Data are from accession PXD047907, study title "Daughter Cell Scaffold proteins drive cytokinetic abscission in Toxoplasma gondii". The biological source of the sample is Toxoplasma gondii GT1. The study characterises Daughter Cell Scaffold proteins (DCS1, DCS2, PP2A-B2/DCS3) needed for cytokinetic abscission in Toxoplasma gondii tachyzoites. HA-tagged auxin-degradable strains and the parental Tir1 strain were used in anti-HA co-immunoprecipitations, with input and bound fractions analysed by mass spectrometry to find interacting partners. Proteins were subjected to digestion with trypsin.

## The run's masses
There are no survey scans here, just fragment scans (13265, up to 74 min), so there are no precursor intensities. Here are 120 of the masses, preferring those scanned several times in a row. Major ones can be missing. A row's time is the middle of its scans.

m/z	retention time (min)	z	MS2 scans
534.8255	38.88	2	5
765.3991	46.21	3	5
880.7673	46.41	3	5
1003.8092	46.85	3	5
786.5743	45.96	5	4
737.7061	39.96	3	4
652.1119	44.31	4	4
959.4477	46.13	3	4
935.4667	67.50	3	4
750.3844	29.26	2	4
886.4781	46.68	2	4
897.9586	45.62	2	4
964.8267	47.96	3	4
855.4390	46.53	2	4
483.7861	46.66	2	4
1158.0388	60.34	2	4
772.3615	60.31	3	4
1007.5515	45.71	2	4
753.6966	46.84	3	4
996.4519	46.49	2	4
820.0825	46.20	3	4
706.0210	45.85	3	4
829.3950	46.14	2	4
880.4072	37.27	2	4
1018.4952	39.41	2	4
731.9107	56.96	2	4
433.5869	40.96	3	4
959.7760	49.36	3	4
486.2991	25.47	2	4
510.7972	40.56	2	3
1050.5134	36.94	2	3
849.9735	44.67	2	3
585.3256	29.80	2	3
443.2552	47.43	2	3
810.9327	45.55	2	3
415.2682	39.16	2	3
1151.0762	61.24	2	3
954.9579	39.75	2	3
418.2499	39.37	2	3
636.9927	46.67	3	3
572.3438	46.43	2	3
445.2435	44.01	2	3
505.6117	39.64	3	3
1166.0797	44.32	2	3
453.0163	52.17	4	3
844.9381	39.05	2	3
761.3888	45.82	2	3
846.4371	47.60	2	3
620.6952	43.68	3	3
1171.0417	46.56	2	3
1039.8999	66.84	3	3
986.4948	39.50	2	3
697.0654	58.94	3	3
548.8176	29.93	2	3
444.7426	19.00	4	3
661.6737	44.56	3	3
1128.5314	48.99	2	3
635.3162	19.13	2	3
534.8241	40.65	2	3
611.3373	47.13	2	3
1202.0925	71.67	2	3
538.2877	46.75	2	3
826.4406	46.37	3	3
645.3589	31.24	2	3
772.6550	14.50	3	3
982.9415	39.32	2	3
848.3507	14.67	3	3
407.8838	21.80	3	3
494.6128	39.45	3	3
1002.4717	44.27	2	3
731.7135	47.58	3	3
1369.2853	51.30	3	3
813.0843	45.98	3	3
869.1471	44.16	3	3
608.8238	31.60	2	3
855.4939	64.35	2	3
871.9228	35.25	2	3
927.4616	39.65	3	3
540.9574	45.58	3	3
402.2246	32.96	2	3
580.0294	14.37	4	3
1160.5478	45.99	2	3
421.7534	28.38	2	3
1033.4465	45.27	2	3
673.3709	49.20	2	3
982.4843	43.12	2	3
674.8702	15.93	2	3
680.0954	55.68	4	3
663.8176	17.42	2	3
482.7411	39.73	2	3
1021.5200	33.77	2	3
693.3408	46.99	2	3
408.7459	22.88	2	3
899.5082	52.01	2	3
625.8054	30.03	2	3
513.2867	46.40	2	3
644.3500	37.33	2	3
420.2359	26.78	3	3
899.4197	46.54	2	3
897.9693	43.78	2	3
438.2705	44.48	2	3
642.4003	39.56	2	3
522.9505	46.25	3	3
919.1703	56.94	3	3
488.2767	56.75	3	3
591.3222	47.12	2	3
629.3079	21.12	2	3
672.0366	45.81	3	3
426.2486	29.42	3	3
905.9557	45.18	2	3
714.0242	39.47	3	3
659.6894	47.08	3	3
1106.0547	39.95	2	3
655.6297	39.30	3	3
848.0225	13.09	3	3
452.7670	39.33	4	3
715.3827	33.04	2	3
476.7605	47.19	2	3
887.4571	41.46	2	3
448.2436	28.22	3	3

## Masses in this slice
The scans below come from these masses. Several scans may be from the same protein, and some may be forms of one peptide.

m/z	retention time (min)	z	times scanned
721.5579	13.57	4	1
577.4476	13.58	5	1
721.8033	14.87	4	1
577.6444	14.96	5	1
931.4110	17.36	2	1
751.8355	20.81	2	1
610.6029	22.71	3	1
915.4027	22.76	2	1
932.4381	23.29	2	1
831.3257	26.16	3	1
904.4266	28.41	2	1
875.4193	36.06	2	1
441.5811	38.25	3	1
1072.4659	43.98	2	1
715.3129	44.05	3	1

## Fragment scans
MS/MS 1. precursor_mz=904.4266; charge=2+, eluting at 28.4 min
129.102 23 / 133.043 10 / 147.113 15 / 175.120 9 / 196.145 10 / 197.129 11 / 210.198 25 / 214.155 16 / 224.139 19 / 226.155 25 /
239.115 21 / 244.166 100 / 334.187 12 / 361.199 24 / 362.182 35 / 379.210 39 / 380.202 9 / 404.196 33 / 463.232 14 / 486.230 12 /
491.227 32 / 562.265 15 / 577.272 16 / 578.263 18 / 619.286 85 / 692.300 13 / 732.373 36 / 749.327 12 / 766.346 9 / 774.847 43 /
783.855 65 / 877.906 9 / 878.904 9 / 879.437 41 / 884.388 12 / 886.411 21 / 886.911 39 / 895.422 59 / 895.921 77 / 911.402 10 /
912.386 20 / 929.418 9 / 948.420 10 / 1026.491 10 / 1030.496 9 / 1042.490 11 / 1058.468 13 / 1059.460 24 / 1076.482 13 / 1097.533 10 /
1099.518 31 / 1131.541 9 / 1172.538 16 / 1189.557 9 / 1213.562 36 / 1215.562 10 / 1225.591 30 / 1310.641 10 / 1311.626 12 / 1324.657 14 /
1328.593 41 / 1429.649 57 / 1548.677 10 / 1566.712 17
Proposed peptides:
- QLHTDNGYFIGASC(cam)PK | 0.99
From: Micronemal protein 3 (MIC3, A0A7J6KDB0)
Peaks accounted for: y1 147.113, y2 244.166, y3 404.196, y4 491.227, y5 562.265, y6 619.286, y7 732.373, y8 879.437, y9 1042.490, y10 1099.518, y11 1213.562, y12 1328.593, y13 1429.649, y14 1566.712, y14²⁺ 783.855, b3 379.210, b7 766.346, b8 929.418, b9 1076.482, b10 1189.557, y1-H2O 129.102, y2-H2O 226.155, y14-H2O 1548.677, y14-H2O²⁺ 774.847, b2-H2O 224.139, b3-H2O 361.199, b3-NH3 362.182, b4-NH3 463.232, b5-H2O 577.272, b5-NH3 578.263, b6-NH3 692.300, b7-NH3 749.327, b8-H2O 911.402, b8-NH3 912.386, b9-H2O 1058.468, b9-NH3 1059.460, b10-NH3 1172.538, a2 214.155, parent-H2O²⁺ 895.422, parent-NH3²⁺ 895.921, int. HT 239.115, C(cam) immonium 133.043

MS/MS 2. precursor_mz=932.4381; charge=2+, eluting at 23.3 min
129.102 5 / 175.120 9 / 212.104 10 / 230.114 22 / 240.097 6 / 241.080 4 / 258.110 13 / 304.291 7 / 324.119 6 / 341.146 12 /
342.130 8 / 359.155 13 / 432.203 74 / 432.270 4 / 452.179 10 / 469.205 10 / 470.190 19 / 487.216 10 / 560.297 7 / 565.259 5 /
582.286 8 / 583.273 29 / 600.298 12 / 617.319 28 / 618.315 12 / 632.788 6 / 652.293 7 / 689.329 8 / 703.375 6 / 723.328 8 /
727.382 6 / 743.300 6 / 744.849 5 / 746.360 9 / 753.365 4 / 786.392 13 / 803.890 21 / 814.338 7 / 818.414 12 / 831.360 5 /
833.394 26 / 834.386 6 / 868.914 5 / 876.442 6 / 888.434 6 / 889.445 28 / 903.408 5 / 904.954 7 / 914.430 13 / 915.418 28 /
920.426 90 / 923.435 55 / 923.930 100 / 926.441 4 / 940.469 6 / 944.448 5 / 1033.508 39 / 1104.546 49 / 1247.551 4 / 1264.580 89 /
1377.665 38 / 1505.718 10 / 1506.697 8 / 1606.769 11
Proposed peptides:
- QETQLC(cam)AISSEGKPC(cam)R | 0.99
From: Micronemal protein 3 (MIC3, A0A7J6KDB0)
Peaks accounted for: y1 175.120, y3 432.203, y4 560.297, y5 617.319, y6 746.360, y7 833.394, y8 920.426, y9 1033.508, y10 1104.546, y11 1264.580, y11²⁺ 632.788, y12 1377.665, y12²⁺ 689.329, y13 1505.718, y13²⁺ 753.365, y14 1606.769, y14²⁺ 803.890, b2 258.110, b3 359.155, b4 487.216, b5 600.298, b7 831.360, b8 944.448, b11 1247.551, y8-NH3 903.408, y13-NH3²⁺ 744.849, b2-H2O 240.097, b2-NH3 241.080, b3-H2O 341.146, b3-NH3 342.130, b4-H2O 469.205, b4-NH3 470.190, b5-H2O 582.286, b5-NH3 583.273, b6-NH3 743.300, b7-NH3 814.338, b8-H2O 926.441, a2 230.114, parent-H2O²⁺ 923.435, parent-NH3²⁺ 923.930

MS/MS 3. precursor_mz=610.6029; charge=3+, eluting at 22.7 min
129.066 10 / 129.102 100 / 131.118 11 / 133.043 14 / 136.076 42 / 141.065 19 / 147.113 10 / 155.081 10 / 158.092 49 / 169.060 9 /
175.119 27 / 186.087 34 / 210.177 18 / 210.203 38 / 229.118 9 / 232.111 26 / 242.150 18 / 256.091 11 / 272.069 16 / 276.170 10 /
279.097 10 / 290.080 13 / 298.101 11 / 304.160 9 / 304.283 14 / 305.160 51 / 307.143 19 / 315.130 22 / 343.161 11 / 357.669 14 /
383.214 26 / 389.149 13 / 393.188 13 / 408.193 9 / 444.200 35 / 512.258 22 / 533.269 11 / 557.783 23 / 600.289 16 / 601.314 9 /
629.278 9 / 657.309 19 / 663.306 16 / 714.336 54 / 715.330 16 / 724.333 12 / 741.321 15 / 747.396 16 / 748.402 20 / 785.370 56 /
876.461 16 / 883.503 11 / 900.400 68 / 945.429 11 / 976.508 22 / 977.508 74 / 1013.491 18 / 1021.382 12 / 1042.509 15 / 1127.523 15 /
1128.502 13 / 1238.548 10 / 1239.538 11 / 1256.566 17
Proposed peptides:
- NAEC(cam)VENLDAGGGVHC(cam)K | 0.99
From: Micronemal protein 3 (MIC3, A0A7J6KDB0)
Peaks accounted for: y1 147.113, y2 307.143, y3 444.200, y5 600.289, y6 657.309, y7 714.336, y7²⁺ 357.669, y8 785.370, y8²⁺ 393.188, y9 900.400, y10 1013.491, y11 1127.523, y12 1256.566, b2 186.087, b3 315.130, y1-H2O 129.102, y12-H2O 1238.548, y12-NH3 1239.538, b2-NH3 169.060, b3-NH3 298.101, a2 158.092, int. VEN 343.161, int. EC(cam)V 389.149, C(cam) immonium 133.043

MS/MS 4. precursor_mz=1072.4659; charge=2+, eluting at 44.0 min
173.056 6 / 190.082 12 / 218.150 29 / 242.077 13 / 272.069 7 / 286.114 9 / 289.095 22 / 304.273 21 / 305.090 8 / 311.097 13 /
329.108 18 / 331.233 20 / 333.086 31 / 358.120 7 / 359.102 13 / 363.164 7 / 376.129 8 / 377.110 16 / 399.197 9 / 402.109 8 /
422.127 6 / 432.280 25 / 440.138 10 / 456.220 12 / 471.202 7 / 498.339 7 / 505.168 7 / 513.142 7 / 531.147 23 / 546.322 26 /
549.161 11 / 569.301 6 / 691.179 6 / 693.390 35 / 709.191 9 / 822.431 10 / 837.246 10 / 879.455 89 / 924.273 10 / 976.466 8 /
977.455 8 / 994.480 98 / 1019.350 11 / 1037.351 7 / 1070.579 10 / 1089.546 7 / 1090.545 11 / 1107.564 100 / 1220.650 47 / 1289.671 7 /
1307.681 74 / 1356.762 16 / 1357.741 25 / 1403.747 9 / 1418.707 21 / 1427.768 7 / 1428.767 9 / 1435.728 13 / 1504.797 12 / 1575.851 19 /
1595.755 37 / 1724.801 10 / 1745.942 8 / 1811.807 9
Proposed peptides:
- DGC(cam)SEC(cam)QSLLDGEFNTLAK | 0.99
From: Putative thioredoxin (TGGT1_209950, A0A125YJX1)
Peaks accounted for: y2 218.150, y3 331.233, y4 432.280, y5 546.322, y6 693.390, y7 822.431, y8 879.455, y9 994.480, y10 1107.564, y11 1220.650, y12 1307.681, y13 1435.728, y14 1595.755, y15 1724.801, b2 173.056, b3 333.086, b5 549.161, b6 709.191, b7 837.246, b8 924.273, b9 1037.351, y9-H2O 976.466, y9-NH3 977.455, y10-H2O 1089.546, y10-NH3 1090.545, y12-H2O 1289.671, y13-NH3 1418.707, b4-H2O 402.109, b5-H2O 531.147, b6-H2O 691.179, b9-H2O 1019.350, a3 305.090, int. C(cam)Q 289.095, int. C(cam)QS-H2O 358.120, int. C(cam)SE-H2O 359.102, int. FNT 363.164, int. C(cam)QS 376.129, int. C(cam)SE 377.110, int. SEC(cam)Q 505.168

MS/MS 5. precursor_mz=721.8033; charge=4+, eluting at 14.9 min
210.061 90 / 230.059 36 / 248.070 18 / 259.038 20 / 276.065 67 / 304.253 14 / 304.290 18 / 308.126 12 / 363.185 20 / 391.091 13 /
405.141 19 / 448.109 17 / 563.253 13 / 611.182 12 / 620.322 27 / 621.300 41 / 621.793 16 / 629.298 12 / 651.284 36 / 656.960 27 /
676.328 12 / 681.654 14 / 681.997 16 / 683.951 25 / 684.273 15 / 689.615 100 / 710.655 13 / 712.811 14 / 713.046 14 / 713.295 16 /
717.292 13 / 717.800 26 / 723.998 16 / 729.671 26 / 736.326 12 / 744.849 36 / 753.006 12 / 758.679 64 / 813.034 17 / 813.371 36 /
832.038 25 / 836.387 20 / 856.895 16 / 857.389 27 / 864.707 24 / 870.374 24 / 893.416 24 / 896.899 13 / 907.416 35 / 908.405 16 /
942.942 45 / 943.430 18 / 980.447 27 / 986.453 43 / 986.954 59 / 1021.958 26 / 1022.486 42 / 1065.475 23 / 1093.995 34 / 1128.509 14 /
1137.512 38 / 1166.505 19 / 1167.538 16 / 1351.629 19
Proposed peptides:
- C(cam)DN(deam)GYSGSASATSHHGKGESGSEGSLSEK | 0.98
From: Micronemal protein 3 (MIC3, A0A7J6KDB0)
Peaks accounted for: y3 363.185, y6 620.322, y8 836.387, y9 893.416, y10 980.447, y12 1166.505, y14 1351.629, y14²⁺ 676.328, y15²⁺ 744.849, y16²⁺ 813.371, y17²⁺ 856.895, y18²⁺ 907.416, y19²⁺ 942.942, y20²⁺ 986.453, y21²⁺ 1021.958, y21³⁺ 681.654, y22²⁺ 1065.475, y22³⁺ 710.655, y23²⁺ 1093.995, y23³⁺ 729.671, y24²⁺ 1137.512, y24³⁺ 758.679, y25³⁺ 813.034, y26³⁺ 832.038, y27³⁺ 870.374, b2 276.065, b3 391.091, b4 448.109, b5 611.182, y15-NH3²⁺ 736.326, y24-H2O²⁺ 1128.509, a2 248.070, parent-H2O⁴⁺ 717.292, y20²⁺ iso1 986.954

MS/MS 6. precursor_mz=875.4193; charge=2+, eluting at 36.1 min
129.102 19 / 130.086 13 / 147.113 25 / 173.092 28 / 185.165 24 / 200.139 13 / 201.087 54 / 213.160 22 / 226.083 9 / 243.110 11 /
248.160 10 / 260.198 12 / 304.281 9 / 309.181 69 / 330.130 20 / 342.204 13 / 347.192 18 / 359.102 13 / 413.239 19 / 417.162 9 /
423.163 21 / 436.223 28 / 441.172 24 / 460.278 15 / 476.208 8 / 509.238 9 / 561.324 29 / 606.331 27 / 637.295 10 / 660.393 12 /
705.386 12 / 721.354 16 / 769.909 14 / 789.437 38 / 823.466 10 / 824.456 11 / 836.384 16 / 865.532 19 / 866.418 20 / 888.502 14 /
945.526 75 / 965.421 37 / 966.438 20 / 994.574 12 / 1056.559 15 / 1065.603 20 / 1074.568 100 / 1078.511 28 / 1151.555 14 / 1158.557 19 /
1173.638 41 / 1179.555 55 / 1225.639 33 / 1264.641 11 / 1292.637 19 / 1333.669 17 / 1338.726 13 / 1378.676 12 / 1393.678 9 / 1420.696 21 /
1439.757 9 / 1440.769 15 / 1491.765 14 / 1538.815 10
Proposed peptides:
- AEESC(cam)VEGVEVTLAEK | 0.99
From: Micronemal protein 3 (MIC3, A0A7J6KDB0)
Peaks accounted for: y1 147.113, y3 347.192, y4 460.278, y5 561.324, y6 660.393, y7 789.437, y8 888.502, y9 945.526, y10 1074.568, y11 1173.638, y12 1333.669, y13 1420.696, b2 201.087, b3 330.130, b4 417.162, y1-H2O 129.102, y1-NH3 130.086, y10-H2O 1056.559, a2 173.092, parent-H2O²⁺ 866.418

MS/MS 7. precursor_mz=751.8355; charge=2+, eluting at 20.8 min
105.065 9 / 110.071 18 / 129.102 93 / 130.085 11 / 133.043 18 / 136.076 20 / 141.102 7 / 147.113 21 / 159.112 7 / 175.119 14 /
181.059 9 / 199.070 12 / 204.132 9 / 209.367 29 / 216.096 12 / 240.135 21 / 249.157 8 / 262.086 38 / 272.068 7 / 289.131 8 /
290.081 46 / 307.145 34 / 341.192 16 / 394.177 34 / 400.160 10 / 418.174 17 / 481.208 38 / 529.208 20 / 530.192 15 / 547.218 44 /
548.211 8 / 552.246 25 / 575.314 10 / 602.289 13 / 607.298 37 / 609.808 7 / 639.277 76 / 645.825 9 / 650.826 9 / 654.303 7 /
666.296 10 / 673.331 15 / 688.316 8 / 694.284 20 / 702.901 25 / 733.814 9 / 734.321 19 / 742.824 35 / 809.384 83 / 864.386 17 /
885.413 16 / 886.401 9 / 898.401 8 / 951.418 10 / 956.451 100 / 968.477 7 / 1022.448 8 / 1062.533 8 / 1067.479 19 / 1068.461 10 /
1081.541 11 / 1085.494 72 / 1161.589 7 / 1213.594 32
Proposed peptides:
- C(cam)EKEFGISASSC(cam)K | 0.99
From: Micronemal protein 3 (MIC3, A0A7J6KDB0)
Peaks accounted for: y1 147.113, y2 307.145, y3 394.177, y4 481.208, y5 552.246, y6 639.277, y8 809.384, y9 956.451, y10 1085.494, y11 1213.594, y11²⁺ 607.298, b2 290.081, b3 418.174, b4 547.218, b5 694.284, b7 864.386, b8 951.418, y1-H2O 129.102, y1-NH3 130.085, y2-H2O 289.131, y10-H2O 1067.479, y10-NH3 1068.461, b2-H2O 272.068, b3-H2O 400.160, b4-H2O 529.208, b4-NH3 530.192, a1 133.043, a2 262.086, a5 666.296, parent-H2O²⁺ 742.824

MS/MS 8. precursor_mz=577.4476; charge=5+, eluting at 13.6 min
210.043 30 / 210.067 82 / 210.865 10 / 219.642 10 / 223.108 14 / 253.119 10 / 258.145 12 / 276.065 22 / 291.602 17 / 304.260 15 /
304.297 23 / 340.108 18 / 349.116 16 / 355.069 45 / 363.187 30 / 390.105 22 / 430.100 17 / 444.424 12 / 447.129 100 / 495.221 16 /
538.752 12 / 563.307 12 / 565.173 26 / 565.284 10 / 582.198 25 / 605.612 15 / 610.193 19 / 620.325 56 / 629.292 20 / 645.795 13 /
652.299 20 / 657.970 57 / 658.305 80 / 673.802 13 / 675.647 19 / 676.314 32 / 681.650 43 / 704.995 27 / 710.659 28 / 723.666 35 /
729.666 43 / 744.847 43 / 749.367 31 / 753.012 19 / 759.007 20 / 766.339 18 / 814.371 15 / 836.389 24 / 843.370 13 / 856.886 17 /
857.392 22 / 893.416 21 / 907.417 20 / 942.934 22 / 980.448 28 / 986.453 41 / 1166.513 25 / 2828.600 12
Compared with scan 5, this peptide measures about 0.98 Da lighter. Shared peaks include that scan's y15²⁺, y17²⁺, y18²⁺, y19²⁺, y20²⁺, y21³⁺, y22³⁺ and y23³⁺. Moved by the same mass: that scan's b3 to 390.105, b4 to 447.129, b5 to 610.193.
Proposed peptides:
- C(cam)DNGYSGSASATSHHGKGESGSEGSLSEK | 0.99
From: Micronemal protein 3 (MIC3, A0A7J6KDB0)
Peaks accounted for: y3 363.187, y5 563.307, y6 620.325, y7 749.367, y8 836.389, y9 893.416, y10 980.448, y12 1166.513, y14²⁺ 676.314, y15²⁺ 744.847, y17²⁺ 856.886, y18²⁺ 907.417, y19²⁺ 942.934, y20²⁺ 986.453, y20³⁺ 657.970, y21³⁺ 681.650, y22³⁺ 710.659, y23³⁺ 729.666, b2 276.065, b3 390.105, b4 447.129, b5 610.193, y2-H2O 258.145, b4-NH3 430.100, a5 582.198, y20³⁺ iso1 658.305, y17²⁺ iso1 857.392

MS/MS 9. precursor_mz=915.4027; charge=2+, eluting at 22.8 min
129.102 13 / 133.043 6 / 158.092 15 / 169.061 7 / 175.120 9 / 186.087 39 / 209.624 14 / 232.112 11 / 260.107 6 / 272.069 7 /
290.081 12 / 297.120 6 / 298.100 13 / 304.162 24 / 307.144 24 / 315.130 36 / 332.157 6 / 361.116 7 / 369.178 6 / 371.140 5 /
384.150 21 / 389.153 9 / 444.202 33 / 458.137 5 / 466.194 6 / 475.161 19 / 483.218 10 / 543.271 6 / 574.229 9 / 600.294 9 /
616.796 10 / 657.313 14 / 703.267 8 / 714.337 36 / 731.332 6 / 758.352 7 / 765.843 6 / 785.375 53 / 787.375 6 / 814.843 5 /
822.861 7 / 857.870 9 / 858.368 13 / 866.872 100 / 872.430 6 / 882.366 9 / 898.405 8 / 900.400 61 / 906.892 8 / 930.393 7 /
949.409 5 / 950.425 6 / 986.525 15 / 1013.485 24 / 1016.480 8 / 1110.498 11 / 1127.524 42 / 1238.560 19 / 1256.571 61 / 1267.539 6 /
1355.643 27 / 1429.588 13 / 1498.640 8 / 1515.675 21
The same neutral mass as scan 3, at another charge and at about the same time. Shared peaks include scan 3's y5, y6, y7, y8, y9, y10, y11 and y12.
Proposed peptides:
- NAEC(cam)VENLDAGGGVHC(cam)K | 0.99
From: Micronemal protein 3 (MIC3, A0A7J6KDB0)
Peaks accounted for: y2 307.144, y3 444.202, y4 543.271, y5 600.294, y6 657.313, y7 714.337, y8 785.375, y9 900.400, y10 1013.485, y11 1127.524, y12 1256.571, y13 1355.643, y14 1515.675, y15²⁺ 822.861, b2 186.087, b3 315.130, b4 475.161, b5 574.229, b6 703.267, b8 930.393, y1-H2O 129.102, y11-NH3 1110.498, y12-H2O 1238.560, y14-NH3 1498.640, b2-NH3 169.061, b3-H2O 297.120, b3-NH3 298.100, b4-NH3 458.137, a2 158.092, parent-NH3²⁺ 906.892, int. C(cam)V-CO 232.112, int. C(cam)V 260.107, int. EC(cam)-H2O 272.069, int. EC(cam) 290.081, int. AEC(cam) 361.116, C(cam) immonium 133.043

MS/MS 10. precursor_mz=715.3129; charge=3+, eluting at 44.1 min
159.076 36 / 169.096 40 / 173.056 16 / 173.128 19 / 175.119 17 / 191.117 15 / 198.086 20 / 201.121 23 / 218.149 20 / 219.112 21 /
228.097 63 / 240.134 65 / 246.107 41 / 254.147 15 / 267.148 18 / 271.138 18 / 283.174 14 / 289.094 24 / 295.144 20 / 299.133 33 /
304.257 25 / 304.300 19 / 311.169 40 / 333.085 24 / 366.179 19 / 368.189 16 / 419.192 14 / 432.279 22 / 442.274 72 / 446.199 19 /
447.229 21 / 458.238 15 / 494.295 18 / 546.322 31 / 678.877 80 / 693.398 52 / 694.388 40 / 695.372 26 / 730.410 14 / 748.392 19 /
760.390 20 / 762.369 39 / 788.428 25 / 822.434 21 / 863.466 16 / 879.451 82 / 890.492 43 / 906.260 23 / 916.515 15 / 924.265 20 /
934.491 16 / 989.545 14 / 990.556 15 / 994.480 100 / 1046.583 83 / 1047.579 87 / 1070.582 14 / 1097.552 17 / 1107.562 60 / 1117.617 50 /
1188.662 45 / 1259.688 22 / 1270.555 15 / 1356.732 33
Same neutral mass as scan 4, in a different charge state and at about the same time. The peaks in common include that scan's y2, y4, y5, y6, y7, y8, y9 and y10.
Proposed peptides:
- DGC(cam)SEC(cam)QSLLDGEFNTLAK | 0.99
From: Putative thioredoxin (TGGT1_209950, A0A125YJX1)
Peaks accounted for: y2 218.149, y4 432.279, y5 546.322, y6 693.398, y7 822.434, y8 879.451, y9 994.480, y10 1107.562, b2 173.056, b3 333.085, y2-NH3 201.121, b8-H2O 906.260

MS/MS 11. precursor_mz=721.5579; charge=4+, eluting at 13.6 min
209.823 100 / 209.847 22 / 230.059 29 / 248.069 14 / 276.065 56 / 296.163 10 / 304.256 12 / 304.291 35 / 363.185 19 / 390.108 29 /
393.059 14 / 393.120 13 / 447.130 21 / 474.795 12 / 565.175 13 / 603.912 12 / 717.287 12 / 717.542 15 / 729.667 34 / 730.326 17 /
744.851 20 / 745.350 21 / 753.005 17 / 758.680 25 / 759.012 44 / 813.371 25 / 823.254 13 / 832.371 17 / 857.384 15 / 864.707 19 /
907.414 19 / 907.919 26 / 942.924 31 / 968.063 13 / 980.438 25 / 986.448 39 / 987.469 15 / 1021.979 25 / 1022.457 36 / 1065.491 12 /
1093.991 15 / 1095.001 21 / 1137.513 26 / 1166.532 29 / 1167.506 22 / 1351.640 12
The same neutral mass as scan 8, in a different charge state and at about the same time. The peaks in common include that scan's y3, y10, y12, y15²⁺, y18²⁺, y19²⁺, y20²⁺ and y23³⁺.
Proposed peptides:
- C(cam)DNGYSGSASATSHHGKGESGSEGSLSEK | 0.99
From: Micronemal protein 3 (MIC3, A0A7J6KDB0)
Peaks accounted for: y3 363.185, y10 980.438, y12 1166.532, y14 1351.640, y15²⁺ 744.851, y16²⁺ 813.371, y18²⁺ 907.414, y19²⁺ 942.924, y20²⁺ 986.448, y21²⁺ 1021.979, y22²⁺ 1065.491, y23²⁺ 1093.991, y23³⁺ 729.667, y24²⁺ 1137.513, y24³⁺ 758.680, b2 276.065, b3 390.108, b4 447.130, b8-H2O 823.254, a2 248.069, parent-NH3⁴⁺ 717.287, parent-NH3⁴⁺ iso1 717.542, y15²⁺ iso1 745.350, y24³⁺ iso1 759.012, y18²⁺ iso1 907.919

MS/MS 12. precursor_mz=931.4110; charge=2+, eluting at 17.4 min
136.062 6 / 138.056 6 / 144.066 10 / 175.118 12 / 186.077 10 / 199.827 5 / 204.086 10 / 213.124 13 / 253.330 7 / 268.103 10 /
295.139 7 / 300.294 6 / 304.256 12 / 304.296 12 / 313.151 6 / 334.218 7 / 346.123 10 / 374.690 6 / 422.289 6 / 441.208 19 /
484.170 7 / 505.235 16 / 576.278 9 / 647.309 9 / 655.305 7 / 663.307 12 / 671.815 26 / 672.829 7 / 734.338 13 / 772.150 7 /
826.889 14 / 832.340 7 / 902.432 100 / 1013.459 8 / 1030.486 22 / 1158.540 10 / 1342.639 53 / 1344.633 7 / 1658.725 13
Proposed peptides:
- SSSEEPSQQPASAAGGTDR | 0.99
From: Transmembrane protein (TGGT1_231100, A0A125YNP6)
Peaks accounted for: y1 175.118, y5 505.235, y6 576.278, y7 647.309, y8 734.338, y10 902.432, y11 1030.486, y12 1158.540, y14 1342.639, y14²⁺ 671.815, b8 832.340, y11-NH3 1013.459, y14-NH3²⁺ 663.307, int. PSQ-H2O 295.139, int. PSQ 313.151, int. SEE 346.123, int. PSQQ 441.208

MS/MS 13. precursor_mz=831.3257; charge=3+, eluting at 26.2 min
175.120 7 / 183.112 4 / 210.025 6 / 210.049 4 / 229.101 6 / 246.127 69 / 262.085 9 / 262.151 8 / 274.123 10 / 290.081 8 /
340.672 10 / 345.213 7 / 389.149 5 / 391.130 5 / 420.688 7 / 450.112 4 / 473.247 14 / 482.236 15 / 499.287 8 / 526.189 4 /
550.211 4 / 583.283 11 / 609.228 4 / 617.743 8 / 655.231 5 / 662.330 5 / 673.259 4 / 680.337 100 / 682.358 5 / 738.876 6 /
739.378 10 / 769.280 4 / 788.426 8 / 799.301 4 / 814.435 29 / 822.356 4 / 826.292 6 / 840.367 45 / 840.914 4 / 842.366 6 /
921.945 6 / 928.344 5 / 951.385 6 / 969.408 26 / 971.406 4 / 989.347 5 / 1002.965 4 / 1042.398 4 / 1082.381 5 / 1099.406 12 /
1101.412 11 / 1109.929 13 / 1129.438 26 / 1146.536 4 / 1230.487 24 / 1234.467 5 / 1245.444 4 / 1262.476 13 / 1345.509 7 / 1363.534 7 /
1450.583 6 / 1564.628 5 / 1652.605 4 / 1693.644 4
Proposed peptides:
- C(cam)IDDASHENGYTC(cam)EC(cam)PTGYSR | 0.99
From: Micronemal protein 3 (MIC3, A0A7J6KDB0)
Peaks accounted for: y1 175.120, y2 262.151, y4 482.236, y5 583.283, y6 680.337, y6²⁺ 340.672, y7 840.367, y7²⁺ 420.688, y8 969.408, y9 1129.438, y10 1230.487, y12 1450.583, y13 1564.628, y14 1693.644, y19²⁺ 1109.929, b2 274.123, b3 389.149, b7 799.301, b8 928.344, b9 1042.398, b10 1099.406, b10²⁺ 550.211, b11 1262.476, b12 1363.534, b14 1652.605, y6-H2O 662.330, y7-H2O 822.356, y8-H2O 951.385, y19-NH3²⁺ 1101.412, b10-NH3 1082.381, b11-NH3 1245.444, b12-H2O 1345.509, b12-H2O²⁺ 673.259, a2 246.127, int. TC(cam) 262.085, int. C(cam)E 290.081, int. TC(cam)E 391.130, int. C(cam)EC(cam) 450.112

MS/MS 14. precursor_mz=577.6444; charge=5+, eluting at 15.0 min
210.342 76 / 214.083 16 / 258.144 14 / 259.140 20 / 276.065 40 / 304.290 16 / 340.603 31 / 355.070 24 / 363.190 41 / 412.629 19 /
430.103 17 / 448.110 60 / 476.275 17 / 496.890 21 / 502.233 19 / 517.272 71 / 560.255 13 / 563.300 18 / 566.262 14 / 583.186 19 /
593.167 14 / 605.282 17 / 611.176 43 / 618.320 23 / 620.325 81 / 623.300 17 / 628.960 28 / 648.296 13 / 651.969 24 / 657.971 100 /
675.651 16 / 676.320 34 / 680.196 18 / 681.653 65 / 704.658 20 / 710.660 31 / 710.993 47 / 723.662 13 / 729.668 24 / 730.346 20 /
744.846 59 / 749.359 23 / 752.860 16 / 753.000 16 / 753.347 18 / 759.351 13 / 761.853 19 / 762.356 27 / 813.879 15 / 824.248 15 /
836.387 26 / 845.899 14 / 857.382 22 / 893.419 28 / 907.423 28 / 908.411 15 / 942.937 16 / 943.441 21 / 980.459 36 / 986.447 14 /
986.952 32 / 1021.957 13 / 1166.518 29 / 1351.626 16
The same neutral mass as scan 5, in a different charge state and at about the same time. The peaks in common include scan 5's y15²⁺, y18²⁺, y19²⁺, y20²⁺, y21²⁺, y21³⁺, y22³⁺ and y23³⁺.
Proposed peptides:
- C(cam)DN(deam)GYSGSASATSHHGKGESGSEGSLSEK | 0.90
From: Micronemal protein 3 (MIC3, A0A7J6KDB0)
Peaks accounted for: y3 363.190, y4 476.275, y5 563.300, y6 620.325, y7 749.359, y8 836.387, y9 893.419, y10 980.459, y12 1166.518, y14 1351.626, y14²⁺ 676.320, y15²⁺ 744.846, y18²⁺ 907.423, y18³⁺ 605.282, y19²⁺ 942.937, y19³⁺ 628.960, y20²⁺ 986.447, y20³⁺ 657.971, y21²⁺ 1021.957, y21³⁺ 681.653, y22³⁺ 710.660, y23³⁺ 729.668, b2 276.065, b4 448.110, b5 611.176, y2-H2O 258.144, b4-H2O 430.103, b5-H2O 593.167, b6-H2O 680.196, b8-H2O 824.248, y22³⁺ iso1 710.993, y19²⁺ iso1 943.441, y20²⁺ iso1 986.952

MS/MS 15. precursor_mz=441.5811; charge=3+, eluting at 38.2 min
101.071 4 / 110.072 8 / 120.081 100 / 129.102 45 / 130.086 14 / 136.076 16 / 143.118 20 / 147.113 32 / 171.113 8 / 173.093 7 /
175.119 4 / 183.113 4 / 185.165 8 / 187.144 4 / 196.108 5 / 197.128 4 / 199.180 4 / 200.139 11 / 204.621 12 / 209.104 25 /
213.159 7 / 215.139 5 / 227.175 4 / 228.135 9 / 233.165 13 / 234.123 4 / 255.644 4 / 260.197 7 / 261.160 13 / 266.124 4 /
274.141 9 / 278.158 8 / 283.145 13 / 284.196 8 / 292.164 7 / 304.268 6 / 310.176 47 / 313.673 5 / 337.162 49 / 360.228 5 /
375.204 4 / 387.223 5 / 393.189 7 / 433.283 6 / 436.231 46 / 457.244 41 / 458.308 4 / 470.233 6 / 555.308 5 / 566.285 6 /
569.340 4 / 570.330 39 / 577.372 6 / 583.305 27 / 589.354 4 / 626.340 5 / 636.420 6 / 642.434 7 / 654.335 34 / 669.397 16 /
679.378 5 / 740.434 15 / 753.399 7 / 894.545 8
Proposed peptides:
- AHQVFAVLFYK | 0.99
From: Putative thioredoxin (TGGT1_209950, A0A125YJX1)
Peaks accounted for: y1 147.113, y2 310.176, y3 457.244, y4 570.330, y5 669.397, y6 740.434, b2 209.104, b3 337.162, b4 436.231, b6 654.335, b7 753.399, y1-H2O 129.102, y1-NH3 130.086, y2-H2O 292.164, b5-H2O²⁺ 283.145, a6 626.340, int. AV-CO 143.118, int. AV 171.113, int. VL-CO 185.165, int. QV-CO 200.139, int. VL 213.159, int. QV 228.135, int. LF-CO 233.165, int. LF 261.160, int. HQ 266.124, int. AVL 284.196, int. VLF 360.228, int. QVF 375.204, Q immonium 101.071, H immonium 110.072, F immonium 120.081, Y immonium 136.076

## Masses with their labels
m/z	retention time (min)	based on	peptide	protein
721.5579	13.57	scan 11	C(cam)DNGYSGSASATSHHGKGESGSEGSLSEK	MIC3
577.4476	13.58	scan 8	C(cam)DNGYSGSASATSHHGKGESGSEGSLSEK	MIC3
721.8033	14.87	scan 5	C(cam)DN(deam)GYSGSASATSHHGKGESGSEGSLSEK	MIC3
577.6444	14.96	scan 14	C(cam)DN(deam)GYSGSASATSHHGKGESGSEGSLSEK	MIC3
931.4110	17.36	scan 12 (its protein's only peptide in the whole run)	SSSEEPSQQPASAAGGTDR	Transmembrane protein (A0A125YNP6) (rests on one peptide)
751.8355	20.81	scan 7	C(cam)EKEFGISASSC(cam)K	MIC3
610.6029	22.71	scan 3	NAEC(cam)VENLDAGGGVHC(cam)K	MIC3
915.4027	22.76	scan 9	NAEC(cam)VENLDAGGGVHC(cam)K	MIC3
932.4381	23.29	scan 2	QETQLC(cam)AISSEGKPC(cam)R	MIC3
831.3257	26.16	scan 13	C(cam)IDDASHENGYTC(cam)EC(cam)PTGYSR	MIC3
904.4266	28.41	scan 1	QLHTDNGYFIGASC(cam)PK	MIC3
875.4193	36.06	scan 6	AEESC(cam)VEGVEVTLAEK	MIC3
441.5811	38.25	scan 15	AHQVFAVLFYK	Putative thioredoxin (A0A125YJX1)
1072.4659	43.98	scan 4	DGC(cam)SEC(cam)QSLLDGEFNTLAK	Putative thioredoxin (A0A125YJX1)
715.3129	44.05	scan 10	DGC(cam)SEC(cam)QSLLDGEFNTLAK	Putative thioredoxin (A0A125YJX1)

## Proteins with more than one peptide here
- Scans 1, 2, 3, 5, 6, 7, 8, 9, 11, 13 and 14: 7 peptides of Micronemal protein 3 (MIC3, A0A7J6KDB0). These scans cover residues 71-86, 89-104, 157-173, 249-269 and 275-332 of its 383 residues.
- Scans 4, 10 and 15: 2 peptides of Putative thioredoxin (TGGT1_209950, A0A125YJX1). These scans cover residues 52-81 of its 424 residues.